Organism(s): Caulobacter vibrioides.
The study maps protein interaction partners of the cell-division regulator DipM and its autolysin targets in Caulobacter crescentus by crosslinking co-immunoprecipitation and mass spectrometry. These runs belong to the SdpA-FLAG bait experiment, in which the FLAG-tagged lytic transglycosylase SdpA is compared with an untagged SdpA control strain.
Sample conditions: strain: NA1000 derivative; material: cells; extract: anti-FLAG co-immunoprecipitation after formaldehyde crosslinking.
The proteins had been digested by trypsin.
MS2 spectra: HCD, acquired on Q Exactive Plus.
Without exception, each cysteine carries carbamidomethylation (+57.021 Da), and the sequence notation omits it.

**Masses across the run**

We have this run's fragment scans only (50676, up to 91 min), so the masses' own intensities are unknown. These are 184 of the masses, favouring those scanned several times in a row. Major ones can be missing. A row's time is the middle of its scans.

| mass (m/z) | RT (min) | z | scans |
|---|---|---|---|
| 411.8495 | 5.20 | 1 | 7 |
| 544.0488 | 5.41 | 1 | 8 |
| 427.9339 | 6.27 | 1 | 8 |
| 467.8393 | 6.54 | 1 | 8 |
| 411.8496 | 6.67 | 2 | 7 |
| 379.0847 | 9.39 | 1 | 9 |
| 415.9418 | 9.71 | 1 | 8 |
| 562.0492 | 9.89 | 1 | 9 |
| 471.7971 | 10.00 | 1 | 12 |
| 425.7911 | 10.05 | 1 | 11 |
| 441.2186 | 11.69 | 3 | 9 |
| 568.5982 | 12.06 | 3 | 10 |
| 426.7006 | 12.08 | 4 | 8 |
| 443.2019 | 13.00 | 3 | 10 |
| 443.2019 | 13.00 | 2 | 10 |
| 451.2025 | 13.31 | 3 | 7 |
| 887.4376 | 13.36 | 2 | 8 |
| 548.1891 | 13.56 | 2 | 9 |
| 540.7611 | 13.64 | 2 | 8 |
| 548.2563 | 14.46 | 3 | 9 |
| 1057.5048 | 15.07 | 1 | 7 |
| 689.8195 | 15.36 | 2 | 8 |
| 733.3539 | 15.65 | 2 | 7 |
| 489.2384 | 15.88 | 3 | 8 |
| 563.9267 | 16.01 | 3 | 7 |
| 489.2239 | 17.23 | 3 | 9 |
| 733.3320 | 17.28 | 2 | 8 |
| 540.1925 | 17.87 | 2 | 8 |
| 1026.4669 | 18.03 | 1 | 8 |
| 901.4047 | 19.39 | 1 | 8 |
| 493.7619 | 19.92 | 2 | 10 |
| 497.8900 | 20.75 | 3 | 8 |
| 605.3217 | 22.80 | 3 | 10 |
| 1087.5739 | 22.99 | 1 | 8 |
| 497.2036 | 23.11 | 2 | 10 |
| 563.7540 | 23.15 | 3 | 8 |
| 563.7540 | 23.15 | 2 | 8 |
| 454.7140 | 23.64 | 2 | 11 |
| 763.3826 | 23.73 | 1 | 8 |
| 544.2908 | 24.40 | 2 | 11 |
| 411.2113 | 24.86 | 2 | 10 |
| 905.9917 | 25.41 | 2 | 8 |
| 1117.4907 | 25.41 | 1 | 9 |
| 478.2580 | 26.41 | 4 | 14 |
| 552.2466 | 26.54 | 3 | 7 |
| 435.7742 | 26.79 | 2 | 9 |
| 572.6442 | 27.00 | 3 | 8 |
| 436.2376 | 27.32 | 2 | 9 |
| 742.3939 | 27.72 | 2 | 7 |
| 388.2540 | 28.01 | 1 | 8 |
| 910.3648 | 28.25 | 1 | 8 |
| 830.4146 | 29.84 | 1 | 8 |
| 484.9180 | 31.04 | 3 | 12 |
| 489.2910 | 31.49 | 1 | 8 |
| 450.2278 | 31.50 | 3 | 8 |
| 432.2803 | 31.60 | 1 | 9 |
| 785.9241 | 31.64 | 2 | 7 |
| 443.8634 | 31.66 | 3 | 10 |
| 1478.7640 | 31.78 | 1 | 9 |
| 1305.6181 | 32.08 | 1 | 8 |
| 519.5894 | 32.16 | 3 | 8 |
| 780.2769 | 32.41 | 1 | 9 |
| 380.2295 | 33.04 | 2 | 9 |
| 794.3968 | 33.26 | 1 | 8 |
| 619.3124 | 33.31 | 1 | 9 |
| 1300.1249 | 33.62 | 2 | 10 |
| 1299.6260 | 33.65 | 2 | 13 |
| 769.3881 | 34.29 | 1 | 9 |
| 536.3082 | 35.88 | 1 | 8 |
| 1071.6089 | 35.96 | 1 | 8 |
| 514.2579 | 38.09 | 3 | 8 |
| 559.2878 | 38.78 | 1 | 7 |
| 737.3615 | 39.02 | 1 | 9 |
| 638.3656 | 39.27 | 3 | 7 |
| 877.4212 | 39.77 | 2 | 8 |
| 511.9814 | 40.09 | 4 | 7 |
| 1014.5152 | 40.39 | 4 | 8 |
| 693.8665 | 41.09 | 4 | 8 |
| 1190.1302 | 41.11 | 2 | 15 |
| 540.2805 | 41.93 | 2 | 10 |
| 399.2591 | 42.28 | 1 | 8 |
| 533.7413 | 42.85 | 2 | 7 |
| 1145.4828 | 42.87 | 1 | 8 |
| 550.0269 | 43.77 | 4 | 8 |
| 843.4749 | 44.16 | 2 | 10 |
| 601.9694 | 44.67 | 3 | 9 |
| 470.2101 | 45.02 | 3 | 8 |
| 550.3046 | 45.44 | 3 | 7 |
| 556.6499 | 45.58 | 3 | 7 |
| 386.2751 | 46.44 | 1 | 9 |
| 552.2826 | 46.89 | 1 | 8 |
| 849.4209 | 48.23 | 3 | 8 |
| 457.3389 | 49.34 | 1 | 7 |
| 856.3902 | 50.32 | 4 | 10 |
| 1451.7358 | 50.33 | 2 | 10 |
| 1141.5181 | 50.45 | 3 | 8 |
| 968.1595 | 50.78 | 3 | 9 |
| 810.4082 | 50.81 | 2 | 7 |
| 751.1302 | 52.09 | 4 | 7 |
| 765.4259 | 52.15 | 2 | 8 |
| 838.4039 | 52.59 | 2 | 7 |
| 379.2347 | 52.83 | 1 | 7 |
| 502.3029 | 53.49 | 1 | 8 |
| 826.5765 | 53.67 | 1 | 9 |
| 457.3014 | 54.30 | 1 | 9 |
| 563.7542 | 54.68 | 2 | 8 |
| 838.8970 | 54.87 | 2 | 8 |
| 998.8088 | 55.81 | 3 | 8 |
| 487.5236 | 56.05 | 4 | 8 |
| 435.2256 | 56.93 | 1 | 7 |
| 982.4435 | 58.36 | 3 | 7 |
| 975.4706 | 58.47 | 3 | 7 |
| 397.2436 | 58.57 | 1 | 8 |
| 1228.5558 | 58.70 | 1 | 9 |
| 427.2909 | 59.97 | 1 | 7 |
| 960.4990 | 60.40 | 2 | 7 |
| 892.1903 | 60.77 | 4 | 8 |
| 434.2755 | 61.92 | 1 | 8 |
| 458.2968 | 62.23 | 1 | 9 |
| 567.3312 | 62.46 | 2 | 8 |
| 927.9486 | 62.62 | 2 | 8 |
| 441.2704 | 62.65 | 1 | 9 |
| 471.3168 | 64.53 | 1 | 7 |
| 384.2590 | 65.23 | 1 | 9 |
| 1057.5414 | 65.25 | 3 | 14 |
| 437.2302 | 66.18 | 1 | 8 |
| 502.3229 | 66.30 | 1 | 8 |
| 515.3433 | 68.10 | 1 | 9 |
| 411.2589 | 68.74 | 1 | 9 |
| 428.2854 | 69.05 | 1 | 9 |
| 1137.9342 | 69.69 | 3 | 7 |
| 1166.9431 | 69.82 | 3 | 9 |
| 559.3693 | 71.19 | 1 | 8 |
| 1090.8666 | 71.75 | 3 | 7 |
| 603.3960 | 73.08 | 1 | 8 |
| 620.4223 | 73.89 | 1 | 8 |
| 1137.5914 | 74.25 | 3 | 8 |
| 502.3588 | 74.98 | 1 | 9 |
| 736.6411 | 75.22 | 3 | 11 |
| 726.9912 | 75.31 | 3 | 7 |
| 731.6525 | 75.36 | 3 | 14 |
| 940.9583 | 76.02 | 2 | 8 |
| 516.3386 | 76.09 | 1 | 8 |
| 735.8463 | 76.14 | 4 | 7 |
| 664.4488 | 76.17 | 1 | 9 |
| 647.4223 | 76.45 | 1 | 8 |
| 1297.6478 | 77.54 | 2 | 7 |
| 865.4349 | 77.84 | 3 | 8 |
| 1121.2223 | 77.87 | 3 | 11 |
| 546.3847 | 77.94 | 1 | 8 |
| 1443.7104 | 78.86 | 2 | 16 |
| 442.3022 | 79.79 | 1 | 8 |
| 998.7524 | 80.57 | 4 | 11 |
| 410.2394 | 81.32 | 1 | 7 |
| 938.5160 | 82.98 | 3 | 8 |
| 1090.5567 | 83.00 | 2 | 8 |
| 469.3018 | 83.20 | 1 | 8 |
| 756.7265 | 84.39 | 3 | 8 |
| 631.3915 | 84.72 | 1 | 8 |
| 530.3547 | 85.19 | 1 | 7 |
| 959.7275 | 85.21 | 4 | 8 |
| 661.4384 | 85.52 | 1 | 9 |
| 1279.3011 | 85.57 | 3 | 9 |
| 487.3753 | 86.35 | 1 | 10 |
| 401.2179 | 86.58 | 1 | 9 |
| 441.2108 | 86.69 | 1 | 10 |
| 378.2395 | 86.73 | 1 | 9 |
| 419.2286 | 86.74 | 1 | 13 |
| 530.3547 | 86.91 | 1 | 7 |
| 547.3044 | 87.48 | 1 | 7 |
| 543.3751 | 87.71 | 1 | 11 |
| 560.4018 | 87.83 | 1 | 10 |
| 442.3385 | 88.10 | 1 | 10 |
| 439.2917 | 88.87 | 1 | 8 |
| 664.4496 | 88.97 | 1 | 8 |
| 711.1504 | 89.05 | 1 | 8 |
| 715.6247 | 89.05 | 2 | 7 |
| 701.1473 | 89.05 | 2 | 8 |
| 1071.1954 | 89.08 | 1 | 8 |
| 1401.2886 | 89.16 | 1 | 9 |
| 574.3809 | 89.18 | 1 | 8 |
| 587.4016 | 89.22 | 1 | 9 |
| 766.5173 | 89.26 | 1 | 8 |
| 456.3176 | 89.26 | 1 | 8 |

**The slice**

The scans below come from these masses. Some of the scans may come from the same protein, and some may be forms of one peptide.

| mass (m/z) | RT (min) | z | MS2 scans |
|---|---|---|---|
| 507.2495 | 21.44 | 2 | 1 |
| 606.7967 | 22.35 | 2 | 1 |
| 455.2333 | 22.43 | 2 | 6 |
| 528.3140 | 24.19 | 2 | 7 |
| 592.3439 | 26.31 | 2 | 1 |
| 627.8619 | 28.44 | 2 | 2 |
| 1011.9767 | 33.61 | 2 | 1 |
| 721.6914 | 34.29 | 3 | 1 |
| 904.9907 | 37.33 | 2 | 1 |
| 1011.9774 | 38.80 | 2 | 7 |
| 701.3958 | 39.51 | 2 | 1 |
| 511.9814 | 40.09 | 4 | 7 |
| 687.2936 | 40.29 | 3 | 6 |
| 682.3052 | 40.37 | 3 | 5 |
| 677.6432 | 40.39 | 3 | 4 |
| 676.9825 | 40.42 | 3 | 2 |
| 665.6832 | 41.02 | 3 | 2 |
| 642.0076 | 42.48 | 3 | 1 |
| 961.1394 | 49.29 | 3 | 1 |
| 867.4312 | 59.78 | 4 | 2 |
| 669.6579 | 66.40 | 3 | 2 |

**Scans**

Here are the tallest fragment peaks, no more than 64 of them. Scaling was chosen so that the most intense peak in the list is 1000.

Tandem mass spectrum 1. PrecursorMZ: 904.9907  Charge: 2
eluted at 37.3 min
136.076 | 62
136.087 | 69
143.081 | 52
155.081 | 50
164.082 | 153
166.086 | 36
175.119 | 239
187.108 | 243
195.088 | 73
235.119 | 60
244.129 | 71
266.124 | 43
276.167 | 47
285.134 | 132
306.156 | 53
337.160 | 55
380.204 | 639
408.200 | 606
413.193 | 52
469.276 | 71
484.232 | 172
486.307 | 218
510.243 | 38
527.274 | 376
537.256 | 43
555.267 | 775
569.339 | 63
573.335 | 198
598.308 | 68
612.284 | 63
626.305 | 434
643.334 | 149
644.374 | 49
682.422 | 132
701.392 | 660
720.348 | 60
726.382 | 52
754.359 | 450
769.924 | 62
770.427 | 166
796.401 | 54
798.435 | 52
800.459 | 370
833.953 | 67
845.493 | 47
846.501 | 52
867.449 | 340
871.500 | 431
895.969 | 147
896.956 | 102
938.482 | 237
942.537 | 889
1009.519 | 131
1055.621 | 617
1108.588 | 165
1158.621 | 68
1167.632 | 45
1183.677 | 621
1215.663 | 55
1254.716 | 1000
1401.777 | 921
Best candidate: AAAGHFAQIAAVGASPITR, probability 0.99
Source protein: Soluble lytic murein transglycosylase SdpA (sdpA, A0A0H3C7P1)
Annotated peaks:
143.081 → b2
175.119 → y1
195.088 → internal-GH
266.124 → internal-AGH
276.167 → y2
285.134 → internal-HF
337.160 → internal-AAGH
380.204 → a5
408.200 → b5
413.193 → internal-AGHF
469.276 → y4-17
484.232 → internal-HFAQ
486.307 → y4
527.274 → a6
537.256 → b6-18
555.267 → b6
573.335 → y5
598.308 → a7
626.305 → b7
644.374 → y6
701.392 → y7
754.359 → b8
769.924 → y15^2+
798.435 → y16^2+
800.459 → y8
833.953 → y17^2+
867.449 → b9
871.500 → y9
938.482 → b10
942.537 → y10
1009.519 → b11
1055.621 → y11
1108.588 → b12
1183.677 → y12
1254.716 → y13
1401.777 → y14

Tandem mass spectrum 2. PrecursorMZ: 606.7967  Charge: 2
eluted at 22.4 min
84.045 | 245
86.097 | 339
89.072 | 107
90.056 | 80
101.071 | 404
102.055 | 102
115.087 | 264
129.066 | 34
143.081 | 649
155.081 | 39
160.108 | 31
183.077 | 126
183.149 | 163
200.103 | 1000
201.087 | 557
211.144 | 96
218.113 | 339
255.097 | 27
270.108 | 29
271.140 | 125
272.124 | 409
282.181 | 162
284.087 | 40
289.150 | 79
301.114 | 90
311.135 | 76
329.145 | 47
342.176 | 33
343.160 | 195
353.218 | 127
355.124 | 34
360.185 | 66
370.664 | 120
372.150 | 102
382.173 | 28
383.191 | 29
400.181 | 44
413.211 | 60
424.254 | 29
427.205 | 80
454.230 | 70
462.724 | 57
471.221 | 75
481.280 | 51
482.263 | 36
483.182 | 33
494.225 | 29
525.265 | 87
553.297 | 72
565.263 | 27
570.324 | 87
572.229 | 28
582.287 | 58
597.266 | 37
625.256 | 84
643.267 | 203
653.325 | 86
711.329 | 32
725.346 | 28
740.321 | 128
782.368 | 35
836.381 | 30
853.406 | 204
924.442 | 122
Best candidate: AAEAQGDPIAAQA, probability 0.99
Source protein: Soluble lytic murein transglycosylase SdpA (sdpA, A0A0H3C7P1)
Annotated peaks:
84.045 → Imm-E-18
86.097 → Imm-L/I
90.056 → y1
101.071 → Imm-Q
102.055 → Imm-E
115.087 → a2
143.081 → b2
183.149 → internal-PI-28
200.103 → y2-18
201.087 → y2-17
211.144 → internal-PI
218.113 → y2
270.108 → internal-GDP
271.140 → y3-18
272.124 → b3
282.181 → internal-PIA
289.150 → y3
301.114 → internal-QGD
311.135 → internal-EAQ-18
329.145 → internal-EAQ
342.176 → y4-18
343.160 → b4
353.218 → internal-PIAA
360.185 → y4
372.150 → internal-AQGD
383.191 → internal-GDPI
400.181 → internal-AEAQ
471.221 → b5
481.280 → internal-PIAAQ
553.297 → y6-17
570.324 → y6
625.256 → b7-18
643.267 → b7
725.346 → y8-17
740.321 → b8
836.381 → b9-17
853.406 → b9
924.442 → b10

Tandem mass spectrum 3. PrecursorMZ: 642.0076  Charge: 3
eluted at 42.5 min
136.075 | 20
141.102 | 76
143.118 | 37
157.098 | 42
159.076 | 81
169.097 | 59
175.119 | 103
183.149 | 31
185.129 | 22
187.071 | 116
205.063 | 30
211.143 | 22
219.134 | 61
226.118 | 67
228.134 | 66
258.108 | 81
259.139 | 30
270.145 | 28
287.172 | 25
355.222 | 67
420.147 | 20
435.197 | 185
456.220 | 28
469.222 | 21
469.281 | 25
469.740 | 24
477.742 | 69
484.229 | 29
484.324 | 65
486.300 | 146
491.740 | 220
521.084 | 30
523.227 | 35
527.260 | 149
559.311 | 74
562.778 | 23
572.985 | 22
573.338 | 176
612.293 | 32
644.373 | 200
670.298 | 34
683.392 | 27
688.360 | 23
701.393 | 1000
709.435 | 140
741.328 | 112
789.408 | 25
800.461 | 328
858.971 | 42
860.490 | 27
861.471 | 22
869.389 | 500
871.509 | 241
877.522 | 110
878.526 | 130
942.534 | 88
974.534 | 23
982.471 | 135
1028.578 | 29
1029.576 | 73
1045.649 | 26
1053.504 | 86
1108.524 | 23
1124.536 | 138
Against scan 1, this peptide measures about 115.03 Da heavier. Shared peaks include that scan's y1, y4, y5, y6, y7, y8, y9 and y10. Shifted by that mass: scan 1's b2 to 258.108 (b3 here), b5 to 523.227 (b6 here), b6 to 670.298 (b7 here), b7 to 741.328 (b8 here), b8 to 869.389 (b9 here).
Best candidate: DAAAGHFAQIAAVGASPITR, probability 0.99
Source protein: Soluble lytic murein transglycosylase SdpA (sdpA, A0A0H3C7P1)
Annotated peaks:
157.098 → internal-VG
159.076 → a2
175.119 → y1
183.149 → internal-PI-28
185.129 → internal-IA
187.071 → b2
211.143 → internal-PI
228.134 → internal-AVG
258.108 → b3
259.139 → y2-17
287.172 → y5^2+
435.197 → b9^2+
469.281 → y4-17
484.229 → internal-HFAQ
486.300 → y4
491.740 → b10^2+
523.227 → b6
527.260 → b11^2+
562.778 → b12^2+
573.338 → y5
644.373 → y6
670.298 → b7
683.392 → y7-18
701.393 → y7
741.328 → b8
800.461 → y8
869.389 → b9
871.509 → y9
942.534 → y10
982.471 → b10
1053.504 → b11
1124.536 → b12

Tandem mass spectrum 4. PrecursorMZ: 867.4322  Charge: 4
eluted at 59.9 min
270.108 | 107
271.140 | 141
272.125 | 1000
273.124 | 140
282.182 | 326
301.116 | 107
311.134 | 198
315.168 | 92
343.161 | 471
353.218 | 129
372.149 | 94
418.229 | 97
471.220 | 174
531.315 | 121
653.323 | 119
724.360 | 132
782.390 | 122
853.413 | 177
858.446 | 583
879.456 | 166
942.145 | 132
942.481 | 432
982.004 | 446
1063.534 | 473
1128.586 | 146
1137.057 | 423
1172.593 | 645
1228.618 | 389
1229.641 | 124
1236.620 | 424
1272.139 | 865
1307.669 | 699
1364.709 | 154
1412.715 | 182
Compared with scan 2, the neutral mass is about 2254.12 Da heavier. The peaks in common include that scan's b3, b4, b5 and b9.
Best candidate: AAEAQGDPIAAQAFYAEGARHITTFYGQLAAEK, probability 0.90
Source protein: Soluble lytic murein transglycosylase SdpA (sdpA, A0A0H3C7P1)
Annotated peaks:
270.108 → internal-GDP
271.140 → internal-AAQ
272.125 → b3
282.182 → internal-PIA
301.116 → internal-QGD
315.168 → a4
343.161 → b4
353.218 → internal-PIAA
372.149 → internal-AQGD
418.229 → y4
471.220 → b5
531.315 → y5
853.413 → b9
879.456 → y8
942.145 → y26^3+
942.481 → y26^3+ M+1
982.004 → y18^2+
1063.534 → y19^2+
1137.057 → y20^2+
1172.593 → y21^2+
1228.618 → y11
1236.620 → y22^2+
1272.139 → y23^2+
1307.669 → y24^2+
1412.715 → y26^2+

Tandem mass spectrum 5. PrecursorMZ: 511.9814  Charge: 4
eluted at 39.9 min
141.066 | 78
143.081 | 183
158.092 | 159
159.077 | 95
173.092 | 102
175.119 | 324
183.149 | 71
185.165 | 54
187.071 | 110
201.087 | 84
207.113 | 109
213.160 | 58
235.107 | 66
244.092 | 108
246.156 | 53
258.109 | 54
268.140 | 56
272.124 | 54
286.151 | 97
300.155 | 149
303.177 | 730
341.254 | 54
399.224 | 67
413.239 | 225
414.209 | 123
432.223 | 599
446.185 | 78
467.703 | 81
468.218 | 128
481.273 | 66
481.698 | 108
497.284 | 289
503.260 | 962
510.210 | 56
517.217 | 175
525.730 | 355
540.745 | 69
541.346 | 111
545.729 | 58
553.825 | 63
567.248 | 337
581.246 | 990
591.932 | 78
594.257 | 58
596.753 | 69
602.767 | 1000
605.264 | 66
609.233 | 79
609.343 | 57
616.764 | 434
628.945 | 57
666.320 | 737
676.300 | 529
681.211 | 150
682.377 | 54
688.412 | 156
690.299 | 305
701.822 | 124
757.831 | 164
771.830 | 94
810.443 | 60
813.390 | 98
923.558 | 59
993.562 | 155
Best candidate: no peptide assigned

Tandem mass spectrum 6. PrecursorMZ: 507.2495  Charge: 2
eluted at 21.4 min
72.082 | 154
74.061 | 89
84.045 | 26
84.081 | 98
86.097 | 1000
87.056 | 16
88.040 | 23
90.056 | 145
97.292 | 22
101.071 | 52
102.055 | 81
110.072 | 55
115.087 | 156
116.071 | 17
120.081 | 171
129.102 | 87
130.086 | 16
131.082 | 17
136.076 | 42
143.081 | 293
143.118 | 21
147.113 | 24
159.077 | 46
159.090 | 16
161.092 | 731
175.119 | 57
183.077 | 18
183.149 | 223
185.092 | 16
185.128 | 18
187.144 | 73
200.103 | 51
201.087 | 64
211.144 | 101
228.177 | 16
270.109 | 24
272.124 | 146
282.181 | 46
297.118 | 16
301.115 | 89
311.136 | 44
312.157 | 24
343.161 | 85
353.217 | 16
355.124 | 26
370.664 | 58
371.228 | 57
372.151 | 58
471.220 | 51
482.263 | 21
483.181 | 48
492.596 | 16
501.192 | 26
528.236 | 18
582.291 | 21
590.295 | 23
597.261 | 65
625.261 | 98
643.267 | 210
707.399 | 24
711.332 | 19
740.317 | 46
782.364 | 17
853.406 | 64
Against scan 2, the neutral mass is about 199.09 Da lighter. Shared peaks include that scan's b2, b3, b4, b5, b7, b8, b9 and y1. Shifted by that mass: scan 2's y4 to 161.092 (y2 here), y6 to 371.228 (y4 here).
Best candidate: AAEAQGDPIAA, probability 0.99
Source protein: Soluble lytic murein transglycosylase SdpA (sdpA, A0A0H3C7P1)
Annotated peaks:
84.045 → Imm-E-18
86.097 → Imm-L/I
88.040 → Imm-D
90.056 → y1
101.071 → Imm-Q
102.055 → Imm-E
115.087 → a2
143.081 → b2
161.092 → y2
183.077 → internal-AE-18
183.149 → internal-PI-28
185.128 → internal-IA
200.103 → internal-AQ
201.087 → internal-AE
211.144 → internal-PI
270.109 → internal-GDP
272.124 → b3
282.181 → internal-PIA
301.115 → internal-QGD
343.161 → b4
353.217 → y4-18
371.228 → y4
372.151 → internal-AQGD
471.220 → b5
528.236 → b6
625.261 → b7-18
643.267 → b7
740.317 → b8
853.406 → b9

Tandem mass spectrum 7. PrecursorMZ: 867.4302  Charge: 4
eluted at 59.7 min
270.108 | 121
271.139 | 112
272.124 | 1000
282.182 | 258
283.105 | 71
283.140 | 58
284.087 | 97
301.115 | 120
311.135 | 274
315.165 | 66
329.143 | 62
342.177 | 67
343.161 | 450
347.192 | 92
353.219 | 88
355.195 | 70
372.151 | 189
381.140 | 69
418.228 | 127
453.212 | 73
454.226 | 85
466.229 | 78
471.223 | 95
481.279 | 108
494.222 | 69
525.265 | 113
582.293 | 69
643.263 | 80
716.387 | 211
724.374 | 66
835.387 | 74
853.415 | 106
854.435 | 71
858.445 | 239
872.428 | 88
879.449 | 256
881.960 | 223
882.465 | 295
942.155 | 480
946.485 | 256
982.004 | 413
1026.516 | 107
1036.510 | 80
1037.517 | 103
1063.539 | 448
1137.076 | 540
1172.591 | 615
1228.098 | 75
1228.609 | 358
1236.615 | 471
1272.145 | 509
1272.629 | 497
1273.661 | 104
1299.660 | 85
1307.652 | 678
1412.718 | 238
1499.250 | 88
Same precursor as scan 4 and at about the same time. Shared peaks include that scan's y19^2+, y20^2+, y21^2+, y22^2+, y23^2+, y24^2+, y26^2+ and y26^3+.
Best candidate: AAEAQGDPIAAQAFYAEGARHITTFYGQLAAEK, probability 0.99
Source protein: Soluble lytic murein transglycosylase SdpA (sdpA, A0A0H3C7P1)
Annotated peaks:
270.108 → internal-GDP
271.139 → internal-AAQ
272.124 → b3
282.182 → internal-PIA
301.115 → internal-QGD
311.135 → internal-EAQ-18
315.165 → a4
329.143 → internal-EAQ
342.177 → internal-AAQA
343.161 → b4
347.192 → y3
353.219 → internal-PIAA
372.151 → internal-AQGD
418.228 → y4
453.212 → b5-18
471.223 → b5
481.279 → internal-PIAAQ
643.263 → b7
716.387 → y7
835.387 → b9-18
853.415 → b9
879.449 → y8
881.960 → y16^2+
882.465 → y16^2+ M+1
942.155 → y26^3+
946.485 → y17^2+
982.004 → y18^2+
1026.516 → y9
1063.539 → y19^2+
1137.076 → y20^2+
1172.591 → y21^2+
1228.098 → y22-17^2+
1228.609 → y11
1236.615 → y22^2+
1272.145 → y23^2+
1307.652 → y24^2+
1412.718 → y26^2+

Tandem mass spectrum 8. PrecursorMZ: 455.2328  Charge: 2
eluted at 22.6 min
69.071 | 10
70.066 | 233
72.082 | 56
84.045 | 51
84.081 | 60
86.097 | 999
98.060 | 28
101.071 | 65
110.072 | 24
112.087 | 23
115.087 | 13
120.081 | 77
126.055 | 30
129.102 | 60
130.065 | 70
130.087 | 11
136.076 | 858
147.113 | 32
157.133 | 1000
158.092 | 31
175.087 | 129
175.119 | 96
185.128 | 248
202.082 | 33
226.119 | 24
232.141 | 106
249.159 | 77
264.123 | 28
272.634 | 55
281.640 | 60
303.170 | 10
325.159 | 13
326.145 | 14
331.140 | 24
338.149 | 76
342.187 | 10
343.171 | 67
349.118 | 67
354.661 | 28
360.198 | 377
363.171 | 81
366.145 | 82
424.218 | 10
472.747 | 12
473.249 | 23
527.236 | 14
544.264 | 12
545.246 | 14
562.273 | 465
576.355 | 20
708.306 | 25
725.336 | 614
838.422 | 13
Best candidate: ALYW[Oxidation]QGR, probability 0.90
Source protein: Soluble lytic murein transglycosylase SdpA (sdpA, A0A0H3C7P1)
Annotated peaks:
84.045 → Imm-Q-17
86.097 → Imm-L/I
101.071 → Imm-Q
112.087 → Imm-R-17
136.076 → Imm-Y
157.133 → a2
158.092 → y1-17
175.119 → y1
185.128 → b2
232.141 → y2
281.640 → y4^2+
331.140 → internal-W[Oxidation]Q
338.149 → internal-YW[Oxidation]-28
342.187 → y3-18
343.171 → y3-17
354.661 → y5-17^2+
360.198 → y3
363.171 → y5^2+
366.145 → internal-YW[Oxidation]
544.264 → y4-18
545.246 → y4-17
562.273 → y4
708.306 → y5-17
725.336 → y5
838.422 → y6

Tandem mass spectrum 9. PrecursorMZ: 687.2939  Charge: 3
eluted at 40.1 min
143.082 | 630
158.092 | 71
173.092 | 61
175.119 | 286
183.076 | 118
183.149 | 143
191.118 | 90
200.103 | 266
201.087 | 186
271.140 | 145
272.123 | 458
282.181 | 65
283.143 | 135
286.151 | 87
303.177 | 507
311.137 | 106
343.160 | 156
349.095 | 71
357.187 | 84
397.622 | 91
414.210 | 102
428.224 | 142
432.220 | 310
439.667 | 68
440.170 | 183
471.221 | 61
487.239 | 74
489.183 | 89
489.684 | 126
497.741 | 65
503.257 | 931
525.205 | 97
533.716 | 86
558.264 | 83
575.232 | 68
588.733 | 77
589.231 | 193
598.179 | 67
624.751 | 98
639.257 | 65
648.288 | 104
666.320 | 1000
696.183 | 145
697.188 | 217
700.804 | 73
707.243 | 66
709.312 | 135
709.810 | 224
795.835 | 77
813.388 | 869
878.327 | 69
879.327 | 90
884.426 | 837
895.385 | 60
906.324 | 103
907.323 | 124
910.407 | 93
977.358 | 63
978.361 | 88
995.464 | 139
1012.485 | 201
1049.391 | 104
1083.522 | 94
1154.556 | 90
Relative to scan 2, this peptide measures about 847.28 Da heavier. The peaks in common include that scan's b2, b3, b4 and b5.
Best candidate: AAEAQGDPIAAQAFYAEGAR plus an iron(III) ion in place of three protons (+52.911 Da), site not determined, probability 0.90
Source protein: Soluble lytic murein transglycosylase SdpA (sdpA, A0A0H3C7P1)
Annotated peaks:
143.082 → b2
158.092 → y1-17
173.092 → internal-AE-28
175.119 → y1
183.076 → internal-AE-18
200.103 → internal-AQ
201.087 → internal-AE
271.140 → internal-AAQ
272.123 → b3
282.181 → internal-PIA
283.143 → internal-FY-28
286.151 → y3-17
303.177 → y3
311.137 → internal-FY
343.160 → b4
414.210 → y4-18
432.220 → y4
471.221 → b5
497.741 → y9-18^2+
503.257 → y5
666.320 → y6
696.183 → b7
813.388 → y7
878.327 → a9
884.426 → y8
906.324 → b9
977.358 → b10
995.464 → y9-17
1012.485 → y9
1083.522 → y10
1154.556 → y11

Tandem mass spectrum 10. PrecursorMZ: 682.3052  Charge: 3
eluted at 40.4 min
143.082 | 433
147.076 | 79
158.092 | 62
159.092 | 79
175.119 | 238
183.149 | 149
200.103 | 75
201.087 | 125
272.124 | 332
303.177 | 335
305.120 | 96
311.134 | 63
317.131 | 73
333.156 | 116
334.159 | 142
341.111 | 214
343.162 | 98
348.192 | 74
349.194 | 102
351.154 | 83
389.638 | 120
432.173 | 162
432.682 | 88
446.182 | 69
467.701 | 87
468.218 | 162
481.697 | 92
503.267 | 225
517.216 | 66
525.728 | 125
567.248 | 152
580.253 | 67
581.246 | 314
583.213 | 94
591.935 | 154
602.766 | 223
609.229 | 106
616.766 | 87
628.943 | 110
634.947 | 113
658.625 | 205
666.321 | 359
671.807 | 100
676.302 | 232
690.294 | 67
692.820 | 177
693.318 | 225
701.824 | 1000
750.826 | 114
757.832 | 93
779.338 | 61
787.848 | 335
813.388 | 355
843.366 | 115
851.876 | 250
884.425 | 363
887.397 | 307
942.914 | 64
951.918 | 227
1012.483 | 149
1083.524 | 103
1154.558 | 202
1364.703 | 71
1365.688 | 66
Against scan 9, the neutral mass is about 14.97 Da lighter. Shared peaks include that scan's y1, y3, y6, y7, y8, y9, y10 and y11.
Best candidate: AAEAQGDPIAAQAFYAEGAR + a calcium ion in place of two protons (+37.947 Da) (site open), probability 0.90
Source protein: Soluble lytic murein transglycosylase SdpA (sdpA, A0A0H3C7P1)
Annotated peaks:
143.082 → b2
158.092 → y1-17
175.119 → y1
200.103 → internal-AQ
201.087 → internal-AE
272.124 → b3
303.177 → y3
343.162 → b4
591.935 → y17^3+
634.947 → y18^3+
658.625 → y19^3+
666.321 → y6
676.302 → precursor-18^3+
750.826 → y14-17^2+
779.338 → y15-17^2+
787.848 → y15^2+
813.388 → y7
843.366 → y16-17^2+
851.876 → y16^2+
884.425 → y8
887.397 → y17^2+
942.914 → y18-18^2+
951.918 → y18^2+
1012.483 → y9
1083.524 → y10
1154.558 → y11
1364.703 → y13

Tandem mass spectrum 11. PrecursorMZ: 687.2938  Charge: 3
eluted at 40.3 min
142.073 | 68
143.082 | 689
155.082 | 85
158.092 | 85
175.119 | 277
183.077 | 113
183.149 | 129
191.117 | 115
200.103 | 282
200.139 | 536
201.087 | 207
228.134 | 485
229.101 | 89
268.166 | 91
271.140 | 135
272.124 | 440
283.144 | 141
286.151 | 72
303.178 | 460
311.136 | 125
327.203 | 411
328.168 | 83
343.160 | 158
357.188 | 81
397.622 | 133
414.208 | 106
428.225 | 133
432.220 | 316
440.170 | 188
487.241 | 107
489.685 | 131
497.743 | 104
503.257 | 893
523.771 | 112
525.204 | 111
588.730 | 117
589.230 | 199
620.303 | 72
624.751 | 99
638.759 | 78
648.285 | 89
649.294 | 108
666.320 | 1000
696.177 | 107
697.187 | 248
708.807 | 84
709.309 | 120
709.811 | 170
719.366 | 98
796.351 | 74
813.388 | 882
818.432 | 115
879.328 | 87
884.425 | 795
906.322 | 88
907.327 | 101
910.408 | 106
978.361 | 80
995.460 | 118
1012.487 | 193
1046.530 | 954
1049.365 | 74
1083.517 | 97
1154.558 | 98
Same precursor as scan 9 and at about the same time. Recurring here: that scan's y4, y5, y6, y7, y8, y9, y10 and y11.
Best candidate: AAEAQGDPIAAQAFYAEGAR and an iron(III) ion in place of three protons (+52.911 Da), position not fixed by the fragments, probability 0.90
Source protein: Soluble lytic murein transglycosylase SdpA (sdpA, A0A0H3C7P1)
Annotated peaks:
143.082 → b2
158.092 → y1-17
175.119 → y1
183.077 → internal-AE-18
200.103 → internal-AQ
201.087 → internal-AE
271.140 → internal-AAQ
272.124 → b3
283.144 → internal-FY-28
286.151 → y3-17
303.178 → y3
311.136 → internal-FY
343.160 → b4
414.208 → y4-18
432.220 → y4
497.743 → y9-18^2+
503.257 → y5
649.294 → y6-17
666.320 → y6
696.177 → b7
813.388 → y7
884.425 → y8
906.322 → b9
907.327 → b9 M+1
995.460 → y9-17
1012.487 → y9
1083.517 → y10
1154.558 → y11

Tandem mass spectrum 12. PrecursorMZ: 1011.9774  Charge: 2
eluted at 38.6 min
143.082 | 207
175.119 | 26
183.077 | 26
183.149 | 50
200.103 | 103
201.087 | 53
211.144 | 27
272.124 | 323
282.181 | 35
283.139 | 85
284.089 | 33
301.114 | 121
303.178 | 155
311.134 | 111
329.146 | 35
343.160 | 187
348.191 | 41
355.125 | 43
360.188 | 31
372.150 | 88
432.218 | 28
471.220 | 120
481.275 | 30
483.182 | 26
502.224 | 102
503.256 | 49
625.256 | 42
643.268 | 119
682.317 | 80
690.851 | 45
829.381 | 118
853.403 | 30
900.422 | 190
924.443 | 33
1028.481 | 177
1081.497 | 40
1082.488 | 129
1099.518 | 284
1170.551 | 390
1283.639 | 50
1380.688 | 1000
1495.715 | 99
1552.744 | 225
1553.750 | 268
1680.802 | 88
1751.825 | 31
Best candidate: no reliable match

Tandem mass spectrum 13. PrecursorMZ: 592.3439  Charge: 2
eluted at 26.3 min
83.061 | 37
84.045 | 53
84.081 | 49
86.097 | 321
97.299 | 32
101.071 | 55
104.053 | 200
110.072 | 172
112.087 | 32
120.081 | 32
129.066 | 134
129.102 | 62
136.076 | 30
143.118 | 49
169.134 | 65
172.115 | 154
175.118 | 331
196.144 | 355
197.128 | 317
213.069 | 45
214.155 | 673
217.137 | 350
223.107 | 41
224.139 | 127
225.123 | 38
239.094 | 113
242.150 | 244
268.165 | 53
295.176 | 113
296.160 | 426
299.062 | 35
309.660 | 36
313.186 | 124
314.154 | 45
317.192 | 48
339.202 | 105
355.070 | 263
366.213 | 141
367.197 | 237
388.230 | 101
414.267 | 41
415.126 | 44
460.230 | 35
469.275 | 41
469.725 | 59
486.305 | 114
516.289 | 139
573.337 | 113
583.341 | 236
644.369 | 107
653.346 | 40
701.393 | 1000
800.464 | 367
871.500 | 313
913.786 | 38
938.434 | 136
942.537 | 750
Compared with scan 1, this peptide measures about 625.29 Da lighter. The peaks in common include scan 1's y1, y4, y5, y6, y7, y8, y9 and y10. Shifted by that mass: scan 1's b9 to 242.150 (b2 here), b10 to 313.186 (b3 here).
Best candidate: QIAAVGASPITR, probability 0.99
Source protein: Soluble lytic murein transglycosylase SdpA (sdpA, A0A0H3C7P1)
Annotated peaks:
84.045 → Imm-Q-17
86.097 → Imm-L/I
101.071 → a1
112.087 → Imm-R-17
129.066 → internal-GA
175.118 → y1
214.155 → a2
224.139 → b2-18
225.123 → b2-17
242.150 → b2
295.176 → b3-18
296.160 → b3-17
313.186 → b3
366.213 → b4-18
367.197 → b4-17
469.275 → y4-17
486.305 → y4
573.337 → y5
583.341 → precursor-18^2+
644.369 → y6
701.393 → y7
800.464 → y8
871.500 → y9
942.537 → y10

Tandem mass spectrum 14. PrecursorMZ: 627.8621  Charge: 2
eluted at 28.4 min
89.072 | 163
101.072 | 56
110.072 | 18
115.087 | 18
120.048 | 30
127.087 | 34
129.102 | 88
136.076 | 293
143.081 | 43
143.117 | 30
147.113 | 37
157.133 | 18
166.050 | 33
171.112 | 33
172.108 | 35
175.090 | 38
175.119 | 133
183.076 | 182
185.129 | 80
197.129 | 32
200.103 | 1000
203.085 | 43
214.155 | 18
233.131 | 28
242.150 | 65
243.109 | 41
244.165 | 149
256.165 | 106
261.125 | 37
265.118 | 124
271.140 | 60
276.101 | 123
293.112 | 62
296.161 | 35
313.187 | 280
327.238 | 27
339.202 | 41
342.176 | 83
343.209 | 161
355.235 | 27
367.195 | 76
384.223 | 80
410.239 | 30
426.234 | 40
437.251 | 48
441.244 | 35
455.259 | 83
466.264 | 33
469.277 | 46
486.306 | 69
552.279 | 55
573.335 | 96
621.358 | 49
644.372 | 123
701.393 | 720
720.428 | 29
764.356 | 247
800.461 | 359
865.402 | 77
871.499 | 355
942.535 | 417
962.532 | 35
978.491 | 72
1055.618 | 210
Compared with scan 13, this peptide measures about 71.04 Da heavier. The peaks in common include scan 13's y1, y4, y5, y6, y7, y8, y9 and y10. Shifted by that mass: that scan's b2 to 313.187 (b3 here), b3 to 384.223 (b4 here).
Best candidate: AQIAAVGASPITR, probability 0.99
Source protein: Soluble lytic murein transglycosylase SdpA (sdpA, A0A0H3C7P1)
Annotated peaks:
101.072 → Imm-Q
115.087 → internal-AA-28
143.081 → internal-AA
143.117 → internal-AV-28
157.133 → internal-IA-28
171.112 → internal-AV
172.108 → a2
175.119 → y1
183.076 → b2-17
185.129 → internal-IA
200.103 → b2
214.155 → internal-QI-28
242.150 → internal-QI
256.165 → internal-IAA
296.161 → b3-17
313.187 → b3
355.235 → internal-IAAV
367.195 → b4-17
384.223 → b4
437.251 → b5-18
455.259 → b5
469.277 → y4-17
486.306 → y4
573.335 → y5
644.372 → y6
701.393 → y7
800.461 → y8
871.499 → y9
942.535 → y10
962.532 → b11-17
1055.618 → y11

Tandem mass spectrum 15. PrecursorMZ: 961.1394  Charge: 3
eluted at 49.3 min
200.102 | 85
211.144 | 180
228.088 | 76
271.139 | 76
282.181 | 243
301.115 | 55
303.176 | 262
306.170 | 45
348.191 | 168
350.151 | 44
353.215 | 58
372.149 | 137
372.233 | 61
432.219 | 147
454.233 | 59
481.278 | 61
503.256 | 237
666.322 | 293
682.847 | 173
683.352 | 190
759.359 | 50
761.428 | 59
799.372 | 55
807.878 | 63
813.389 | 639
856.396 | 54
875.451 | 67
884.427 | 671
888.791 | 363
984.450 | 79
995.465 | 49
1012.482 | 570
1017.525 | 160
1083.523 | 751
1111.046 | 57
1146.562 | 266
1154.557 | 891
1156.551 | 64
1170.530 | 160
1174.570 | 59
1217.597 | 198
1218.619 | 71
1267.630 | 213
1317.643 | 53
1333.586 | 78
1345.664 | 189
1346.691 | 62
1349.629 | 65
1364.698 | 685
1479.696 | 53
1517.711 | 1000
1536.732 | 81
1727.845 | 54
Compared with scan 9, the neutral mass is about 821.54 Da heavier. Recurring here: that scan's y4, y5, y6, y7, y8, y9, y10 and y11. Moved by the same mass: scan 9's b7 to 1517.711 (b14 here), b9 to 1727.845 (b16 here).
Best candidate: ALYWQGRAAEAQGDPIAAQAFYAEGAR, probability 0.99
Source protein: Soluble lytic murein transglycosylase SdpA (sdpA, A0A0H3C7P1)
Annotated peaks:
200.102 → internal-AQ
211.144 → internal-PI
271.139 → internal-AAQ
282.181 → internal-PIA
301.115 → internal-QGD
303.176 → y3
348.191 → b3
350.151 → internal-YW
353.215 → internal-PIAA
372.149 → internal-AQGD
432.219 → y4
481.278 → internal-PIAAQ
503.256 → y5
666.322 → y6
682.847 → y13^2+
683.352 → y13^2+ M+1
759.359 → b14^2+
799.372 → b15-17^2+
807.878 → b15^2+
813.389 → y7
875.451 → b7
884.427 → y8
995.465 → y9-17
1012.482 → y9
1017.525 → b9
1083.523 → y10
1146.562 → b10
1154.557 → y11
1174.570 → y23^2+
1217.597 → b11
1267.630 → y12
1345.664 → b12
1346.691 → y13-18
1364.698 → y13
1517.711 → b14
1536.732 → y15
1727.845 → b16

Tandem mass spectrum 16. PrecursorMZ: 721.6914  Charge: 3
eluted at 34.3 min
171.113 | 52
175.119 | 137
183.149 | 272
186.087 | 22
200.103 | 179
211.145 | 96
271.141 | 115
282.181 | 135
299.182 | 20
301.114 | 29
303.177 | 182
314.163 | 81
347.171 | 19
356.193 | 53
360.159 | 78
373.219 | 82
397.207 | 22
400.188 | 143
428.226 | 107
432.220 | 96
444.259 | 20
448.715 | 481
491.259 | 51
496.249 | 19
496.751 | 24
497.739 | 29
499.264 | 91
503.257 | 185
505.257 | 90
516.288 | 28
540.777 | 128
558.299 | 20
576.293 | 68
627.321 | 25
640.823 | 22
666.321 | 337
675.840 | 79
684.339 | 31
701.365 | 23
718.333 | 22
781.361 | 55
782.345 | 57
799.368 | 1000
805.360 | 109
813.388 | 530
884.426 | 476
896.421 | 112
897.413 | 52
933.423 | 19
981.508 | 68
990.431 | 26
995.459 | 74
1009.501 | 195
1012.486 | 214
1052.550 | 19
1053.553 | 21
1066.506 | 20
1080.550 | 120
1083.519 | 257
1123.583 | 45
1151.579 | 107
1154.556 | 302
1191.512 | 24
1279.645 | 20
Compared with scan 15, the neutral mass is about 718.34 Da lighter. Shared peaks include that scan's y4, y5, y6, y7, y8, y9, y10 and y11. Moved by the same mass: that scan's b9 to 299.182 (b3 here), b10 to 428.226 (b4 here), b11 to 499.264 (b5 here), b12 to 627.321 (b6 here), b14 to 799.368 (b8 here).
Best candidate: RAAEAQGDPIAAQAFYAEGAR, probability 0.99
Source protein: Soluble lytic murein transglycosylase SdpA (sdpA, A0A0H3C7P1)
Annotated peaks:
175.119 → y1
183.149 → internal-PI-28
186.087 → internal-QG
200.103 → internal-AQ
211.145 → internal-PI
271.141 → internal-AAQ
282.181 → internal-PIA
299.182 → b3
301.114 → internal-QGD
303.177 → y3
314.163 → b6^2+
347.171 → internal-QAF
397.207 → internal-DPIA
400.188 → b8^2+
428.226 → b4
432.220 → y4
448.715 → b9^2+
496.249 → b10-18^2+
497.739 → y9-18^2+
499.264 → b5
503.257 → y5
505.257 → b10^2+
540.777 → b11^2+
576.293 → b12^2+
627.321 → b6
666.321 → y6
675.840 → b14^2+
684.339 → b7
781.361 → b8-18
782.345 → b8-17
799.368 → b8
813.388 → y7
884.426 → y8
896.421 → b9
981.508 → a10
995.459 → y9-17
1009.501 → b10
1012.486 → y9
1052.550 → a11
1053.553 → a11 M+1
1080.550 → b11
1083.519 → y10
1123.583 → a12
1151.579 → b12
1154.556 → y11
1279.645 → b13

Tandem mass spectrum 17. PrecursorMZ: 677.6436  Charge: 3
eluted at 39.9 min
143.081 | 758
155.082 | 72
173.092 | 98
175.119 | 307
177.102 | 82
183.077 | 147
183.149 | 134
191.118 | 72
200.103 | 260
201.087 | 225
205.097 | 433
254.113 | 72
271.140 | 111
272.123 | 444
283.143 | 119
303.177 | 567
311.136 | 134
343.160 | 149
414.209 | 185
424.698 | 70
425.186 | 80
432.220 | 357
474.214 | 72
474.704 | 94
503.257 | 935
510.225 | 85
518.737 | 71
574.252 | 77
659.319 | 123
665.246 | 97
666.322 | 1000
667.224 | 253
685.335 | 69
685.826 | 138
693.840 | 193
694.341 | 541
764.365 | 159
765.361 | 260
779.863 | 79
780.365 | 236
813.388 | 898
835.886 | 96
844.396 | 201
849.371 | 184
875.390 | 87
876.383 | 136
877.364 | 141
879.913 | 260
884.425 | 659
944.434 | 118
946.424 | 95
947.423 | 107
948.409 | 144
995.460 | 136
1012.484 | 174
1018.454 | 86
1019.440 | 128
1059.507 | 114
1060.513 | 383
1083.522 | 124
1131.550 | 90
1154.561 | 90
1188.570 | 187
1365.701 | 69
Compared with scan 10, this peptide measures about 13.98 Da lighter. Shared peaks include scan 10's y1, y3, y6, y7, y8, y9, y10 and y11.
Best candidate: AAEAQGDPIAAQAFYAEGAR with an aluminium ion in place of three protons (+23.958 Da) (unlocalised), probability 0.90
Source protein: Soluble lytic murein transglycosylase SdpA (sdpA, A0A0H3C7P1)
Annotated peaks:
143.081 → b2
173.092 → internal-AE-28
175.119 → y1
183.077 → internal-AE-18
200.103 → internal-AQ
201.087 → internal-AE
254.113 → b3-18
271.140 → internal-AAQ
272.123 → b3
303.177 → y3
343.160 → b4
414.209 → y4-18
432.220 → y4
503.257 → y5
666.322 → y6
667.224 → b7
813.388 → y7
835.886 → y16-18^2+
849.371 → a9
877.364 → b9
884.425 → y8
948.409 → b10
995.460 → y9-17
1012.484 → y9
1019.440 → b11
1083.522 → y10
1154.561 → y11

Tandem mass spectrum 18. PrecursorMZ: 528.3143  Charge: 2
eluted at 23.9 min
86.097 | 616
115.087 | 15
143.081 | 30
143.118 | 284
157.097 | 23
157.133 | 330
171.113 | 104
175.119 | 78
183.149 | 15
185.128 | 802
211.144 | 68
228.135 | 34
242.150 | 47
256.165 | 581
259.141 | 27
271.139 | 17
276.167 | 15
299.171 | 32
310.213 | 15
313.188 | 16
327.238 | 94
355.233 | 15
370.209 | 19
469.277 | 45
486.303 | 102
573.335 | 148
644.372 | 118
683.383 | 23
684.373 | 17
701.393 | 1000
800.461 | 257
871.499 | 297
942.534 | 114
Relative to scan 13, this peptide measures about 128.06 Da lighter. The peaks in common include that scan's y1, y4, y5, y6, y7, y8, y9 and y10. Shifted by that mass: scan 13's b3 to 185.128 (b2 here).
Best candidate: IAAVGASPITR, probability 0.99
Source protein: Soluble lytic murein transglycosylase SdpA (sdpA, A0A0H3C7P1)
Annotated peaks:
86.097 → Imm-L/I
115.087 → internal-AA-28
143.081 → internal-AA
143.118 → internal-AV-28
157.097 → internal-VG
157.133 → a2
171.113 → internal-AV
175.119 → y1
183.149 → internal-PI-28
185.128 → b2
211.144 → internal-PI
228.135 → internal-AVG
242.150 → internal-AAV
256.165 → b3
259.141 → y2-17
276.167 → y2
299.171 → internal-AAVG
327.238 → a4
355.233 → b4
469.277 → y4-17
486.303 → y4
573.335 → y5
644.372 → y6
683.383 → y7-18
684.373 → y7-17
701.393 → y7
800.461 → y8
871.499 → y9
942.534 → y10

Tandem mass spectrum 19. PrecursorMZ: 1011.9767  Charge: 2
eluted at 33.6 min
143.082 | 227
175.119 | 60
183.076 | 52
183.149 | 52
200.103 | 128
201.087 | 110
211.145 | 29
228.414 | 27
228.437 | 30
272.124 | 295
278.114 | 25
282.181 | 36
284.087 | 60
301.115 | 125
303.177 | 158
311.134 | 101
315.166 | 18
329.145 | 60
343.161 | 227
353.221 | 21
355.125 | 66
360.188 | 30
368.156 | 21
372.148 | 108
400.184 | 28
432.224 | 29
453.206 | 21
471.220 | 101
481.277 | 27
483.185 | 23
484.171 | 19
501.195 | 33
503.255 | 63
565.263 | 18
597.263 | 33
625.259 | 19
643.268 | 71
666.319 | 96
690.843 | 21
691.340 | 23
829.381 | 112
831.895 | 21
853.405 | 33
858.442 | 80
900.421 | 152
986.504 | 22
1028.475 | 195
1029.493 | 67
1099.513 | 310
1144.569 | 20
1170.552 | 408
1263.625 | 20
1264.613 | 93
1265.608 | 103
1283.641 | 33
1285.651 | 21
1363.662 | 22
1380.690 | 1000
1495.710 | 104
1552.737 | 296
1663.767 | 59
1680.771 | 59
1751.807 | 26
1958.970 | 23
Best candidate: no reliable match

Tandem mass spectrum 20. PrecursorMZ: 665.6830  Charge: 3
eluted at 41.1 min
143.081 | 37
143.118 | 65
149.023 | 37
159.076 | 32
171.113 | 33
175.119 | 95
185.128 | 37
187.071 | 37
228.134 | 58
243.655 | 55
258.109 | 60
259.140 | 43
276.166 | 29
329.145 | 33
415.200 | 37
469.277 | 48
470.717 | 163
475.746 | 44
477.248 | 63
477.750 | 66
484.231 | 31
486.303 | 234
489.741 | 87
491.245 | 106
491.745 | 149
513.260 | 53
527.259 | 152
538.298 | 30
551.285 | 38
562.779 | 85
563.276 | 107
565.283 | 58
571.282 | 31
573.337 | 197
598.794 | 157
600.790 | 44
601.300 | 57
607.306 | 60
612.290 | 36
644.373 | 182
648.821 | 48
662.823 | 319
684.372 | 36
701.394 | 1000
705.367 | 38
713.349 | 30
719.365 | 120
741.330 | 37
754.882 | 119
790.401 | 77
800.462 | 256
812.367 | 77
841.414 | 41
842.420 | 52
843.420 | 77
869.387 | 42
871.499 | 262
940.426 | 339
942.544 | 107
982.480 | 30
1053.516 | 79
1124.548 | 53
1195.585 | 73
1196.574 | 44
Against scan 3, this peptide measures about 71.03 Da heavier. Recurring here: that scan's y1, y4, y5, y6, y7, y8, y9 and y10. Moved by the same mass, divided by the ion's charge: that scan's b7 to 741.330 (b8 here), b8 to 812.367 (b9 here), b9 to 940.426 (b10 here), b9^2+ to 470.717 (b10^2+ here), b10 to 1053.516 (b11 here).
Best candidate: ADAAAGHFAQIAAVGASPITR, probability 0.99
Source protein: Soluble lytic murein transglycosylase SdpA (sdpA, A0A0H3C7P1)
Annotated peaks:
143.081 → internal-AA
143.118 → internal-AV-28
159.076 → a2
171.113 → internal-AV
175.119 → y1
185.128 → internal-IA
187.071 → b2
228.134 → internal-AVG
243.655 → y4^2+
258.109 → b3
259.140 → y2-17
276.166 → y2
329.145 → b4
469.277 → y4-17
470.717 → b10^2+
484.231 → internal-HFAQ
486.303 → y4
527.259 → b11^2+
562.779 → b12^2+
563.276 → b12^2+ M+1
573.337 → y5
644.373 → y6
684.372 → y7-17
701.394 → y7
741.330 → b8
800.462 → y8
812.367 → b9
871.499 → y9
940.426 → b10
942.544 → y10
1053.516 → b11
1124.548 → b12
1195.585 → b13

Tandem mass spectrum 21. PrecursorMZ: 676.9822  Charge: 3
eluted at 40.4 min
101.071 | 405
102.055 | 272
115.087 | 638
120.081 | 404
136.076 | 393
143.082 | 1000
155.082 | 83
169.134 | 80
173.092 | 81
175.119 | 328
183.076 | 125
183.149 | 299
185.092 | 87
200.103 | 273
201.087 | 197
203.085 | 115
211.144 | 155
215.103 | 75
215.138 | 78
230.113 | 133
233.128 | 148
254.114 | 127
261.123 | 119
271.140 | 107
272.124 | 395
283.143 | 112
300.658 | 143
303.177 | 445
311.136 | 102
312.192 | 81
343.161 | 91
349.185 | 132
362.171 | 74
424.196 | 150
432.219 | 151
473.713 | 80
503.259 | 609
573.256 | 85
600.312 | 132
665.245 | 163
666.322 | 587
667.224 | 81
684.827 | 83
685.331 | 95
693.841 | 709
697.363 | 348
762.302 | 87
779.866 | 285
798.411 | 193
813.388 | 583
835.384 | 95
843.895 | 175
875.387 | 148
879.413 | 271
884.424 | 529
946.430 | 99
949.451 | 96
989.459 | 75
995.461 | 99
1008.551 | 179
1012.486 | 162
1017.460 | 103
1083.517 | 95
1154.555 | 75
Relative to scan 17, this peptide measures about 1.98 Da lighter. Shared peaks include that scan's y4, y5, y6, y7, y8, y9, y10 and y11. Shifted by that mass: that scan's b7 to 665.245, b9 to 875.387, b10 to 946.430, b11 to 1017.460.
Best candidate: AAEAQGDPIAAQAFYAEGAR with a sodium ion in place of a proton (+21.982 Da); the site is not settled, probability 0.90
Source protein: Soluble lytic murein transglycosylase SdpA (sdpA, A0A0H3C7P1)
Annotated peaks:
101.071 → Imm-Q
102.055 → Imm-E
115.087 → a2
120.081 → Imm-F
136.076 → Imm-Y
143.082 → b2
173.092 → internal-AE-28
175.119 → y1
183.076 → internal-AE-18
183.149 → internal-PI-28
200.103 → internal-AQ
201.087 → internal-AE
211.144 → internal-PI
254.114 → b3-18
271.140 → internal-AAQ
272.124 → b3
283.143 → internal-FY-28
303.177 → y3
311.136 → internal-FY
343.161 → b4
432.219 → y4
503.259 → y5
665.245 → b7
666.322 → y6
762.302 → b8
779.866 → y15^2+
813.388 → y7
835.384 → y16-17^2+
843.895 → y16^2+
875.387 → b9
879.413 → y17^2+
884.424 → y8
946.430 → b10
989.459 → a11
995.461 → y9-17
1012.486 → y9
1017.460 → b11
1083.517 → y10
1154.555 → y11

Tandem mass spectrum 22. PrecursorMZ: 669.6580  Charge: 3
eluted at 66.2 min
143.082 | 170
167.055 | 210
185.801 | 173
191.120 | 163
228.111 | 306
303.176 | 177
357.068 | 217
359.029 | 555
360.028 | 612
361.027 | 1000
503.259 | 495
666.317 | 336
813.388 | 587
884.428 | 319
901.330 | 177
Compared with scan 21, this peptide measures about 21.97 Da lighter. The peaks in common include that scan's b2, y3, y5, y6, y7 and y8.
Best candidate: AAEAQGDPIAAQAFYAEGAR, probability 0.90
Source protein: Soluble lytic murein transglycosylase SdpA (sdpA, A0A0H3C7P1)
Annotated peaks:
143.082 → b2
303.176 → y3
503.259 → y5
666.317 → y6
813.388 → y7
884.428 → y8

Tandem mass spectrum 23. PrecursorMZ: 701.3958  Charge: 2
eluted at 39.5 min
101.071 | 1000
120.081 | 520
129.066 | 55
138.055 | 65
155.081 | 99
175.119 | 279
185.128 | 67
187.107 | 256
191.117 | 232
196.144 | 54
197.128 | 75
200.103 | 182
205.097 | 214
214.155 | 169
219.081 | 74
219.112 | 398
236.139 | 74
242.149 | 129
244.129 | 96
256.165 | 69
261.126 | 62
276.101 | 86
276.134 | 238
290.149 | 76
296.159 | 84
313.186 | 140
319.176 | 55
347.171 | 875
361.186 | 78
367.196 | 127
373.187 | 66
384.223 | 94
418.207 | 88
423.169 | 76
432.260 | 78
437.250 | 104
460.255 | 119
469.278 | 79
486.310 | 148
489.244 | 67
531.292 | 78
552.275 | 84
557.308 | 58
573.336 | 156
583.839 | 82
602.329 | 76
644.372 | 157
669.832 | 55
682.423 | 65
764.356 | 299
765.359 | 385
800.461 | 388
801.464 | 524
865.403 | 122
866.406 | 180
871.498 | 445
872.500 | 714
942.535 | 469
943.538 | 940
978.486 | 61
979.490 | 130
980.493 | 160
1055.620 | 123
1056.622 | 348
Against scan 14, the neutral mass is about 147.07 Da heavier. Shared peaks include that scan's y1, y5, y6, y8, y9, y10 and y11. Shifted by that mass: that scan's b2 to 347.171 (b3 here), b3 to 460.255 (b4 here), b4 to 531.292 (b5 here), b5 to 602.329 (b6 here).
Best candidate: FAQIAAVGASPITR, probability 0.99
Source protein: Soluble lytic murein transglycosylase SdpA (sdpA, A0A0H3C7P1)
Annotated peaks:
101.071 → Imm-Q
120.081 → Imm-F
175.119 → y1
191.117 → a2
219.112 → b2
242.149 → internal-AAV
256.165 → internal-IAA
313.186 → internal-AQI
319.176 → a3
347.171 → b3
384.223 → internal-AQIA
432.260 → a4
460.255 → b4
469.278 → y4-17
531.292 → b5
573.336 → y5
602.329 → b6
644.372 → y6
800.461 → y8
871.498 → y9
942.535 → y10
1055.620 → y11

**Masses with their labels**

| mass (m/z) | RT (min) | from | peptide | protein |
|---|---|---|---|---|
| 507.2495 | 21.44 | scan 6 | AAEAQGDPIAA | sdpA |
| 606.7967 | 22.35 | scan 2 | AAEAQGDPIAAQA | sdpA |
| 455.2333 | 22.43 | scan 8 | ALYW[Oxidation]QGR | sdpA |
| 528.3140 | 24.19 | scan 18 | IAAVGASPITR | sdpA |
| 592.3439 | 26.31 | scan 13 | QIAAVGASPITR | sdpA |
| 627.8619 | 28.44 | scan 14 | AQIAAVGASPITR | sdpA |
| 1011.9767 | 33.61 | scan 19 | unlabelled | - |
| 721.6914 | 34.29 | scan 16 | RAAEAQGDPIAAQAFYAEGAR | sdpA |
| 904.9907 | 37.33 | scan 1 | AAAGHFAQIAAVGASPITR | sdpA |
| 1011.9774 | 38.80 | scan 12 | unlabelled | - |
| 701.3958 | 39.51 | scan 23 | FAQIAAVGASPITR | sdpA |
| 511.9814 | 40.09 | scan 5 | unlabelled | - |
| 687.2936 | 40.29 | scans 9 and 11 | AAEAQGDPIAAQAFYAEGAR + an iron(III) ion in place of three protons (+52.911 Da) (site open) | sdpA |
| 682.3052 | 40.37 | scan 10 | AAEAQGDPIAAQAFYAEGAR plus a calcium ion in place of two protons (+37.947 Da), site not determined | sdpA |
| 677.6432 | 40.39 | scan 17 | AAEAQGDPIAAQAFYAEGAR plus an aluminium ion in place of three protons (+23.958 Da), site not determined | sdpA |
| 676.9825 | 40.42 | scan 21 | AAEAQGDPIAAQAFYAEGAR with a sodium ion in place of a proton (+21.982 Da) (unlocalised) | sdpA |
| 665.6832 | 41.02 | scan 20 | ADAAAGHFAQIAAVGASPITR | sdpA |
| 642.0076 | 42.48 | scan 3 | DAAAGHFAQIAAVGASPITR | sdpA |
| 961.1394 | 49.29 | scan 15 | ALYWQGRAAEAQGDPIAAQAFYAEGAR | sdpA |
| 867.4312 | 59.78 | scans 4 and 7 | AAEAQGDPIAAQAFYAEGARHITTFYGQLAAEK | sdpA |
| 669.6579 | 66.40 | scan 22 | AAEAQGDPIAAQAFYAEGAR | sdpA |

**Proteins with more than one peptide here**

- Scans 1, 2, 3, 4, 6, 7, 8, 9, 10, 11, 13, 14, 15, 16, 17, 18, 20, 21, 22 and 23: 14 peptides of Soluble lytic murein transglycosylase SdpA (sdpA, A0A0H3C7P1). These scans cover residues 356-376 and 379-418 of its 699 residues.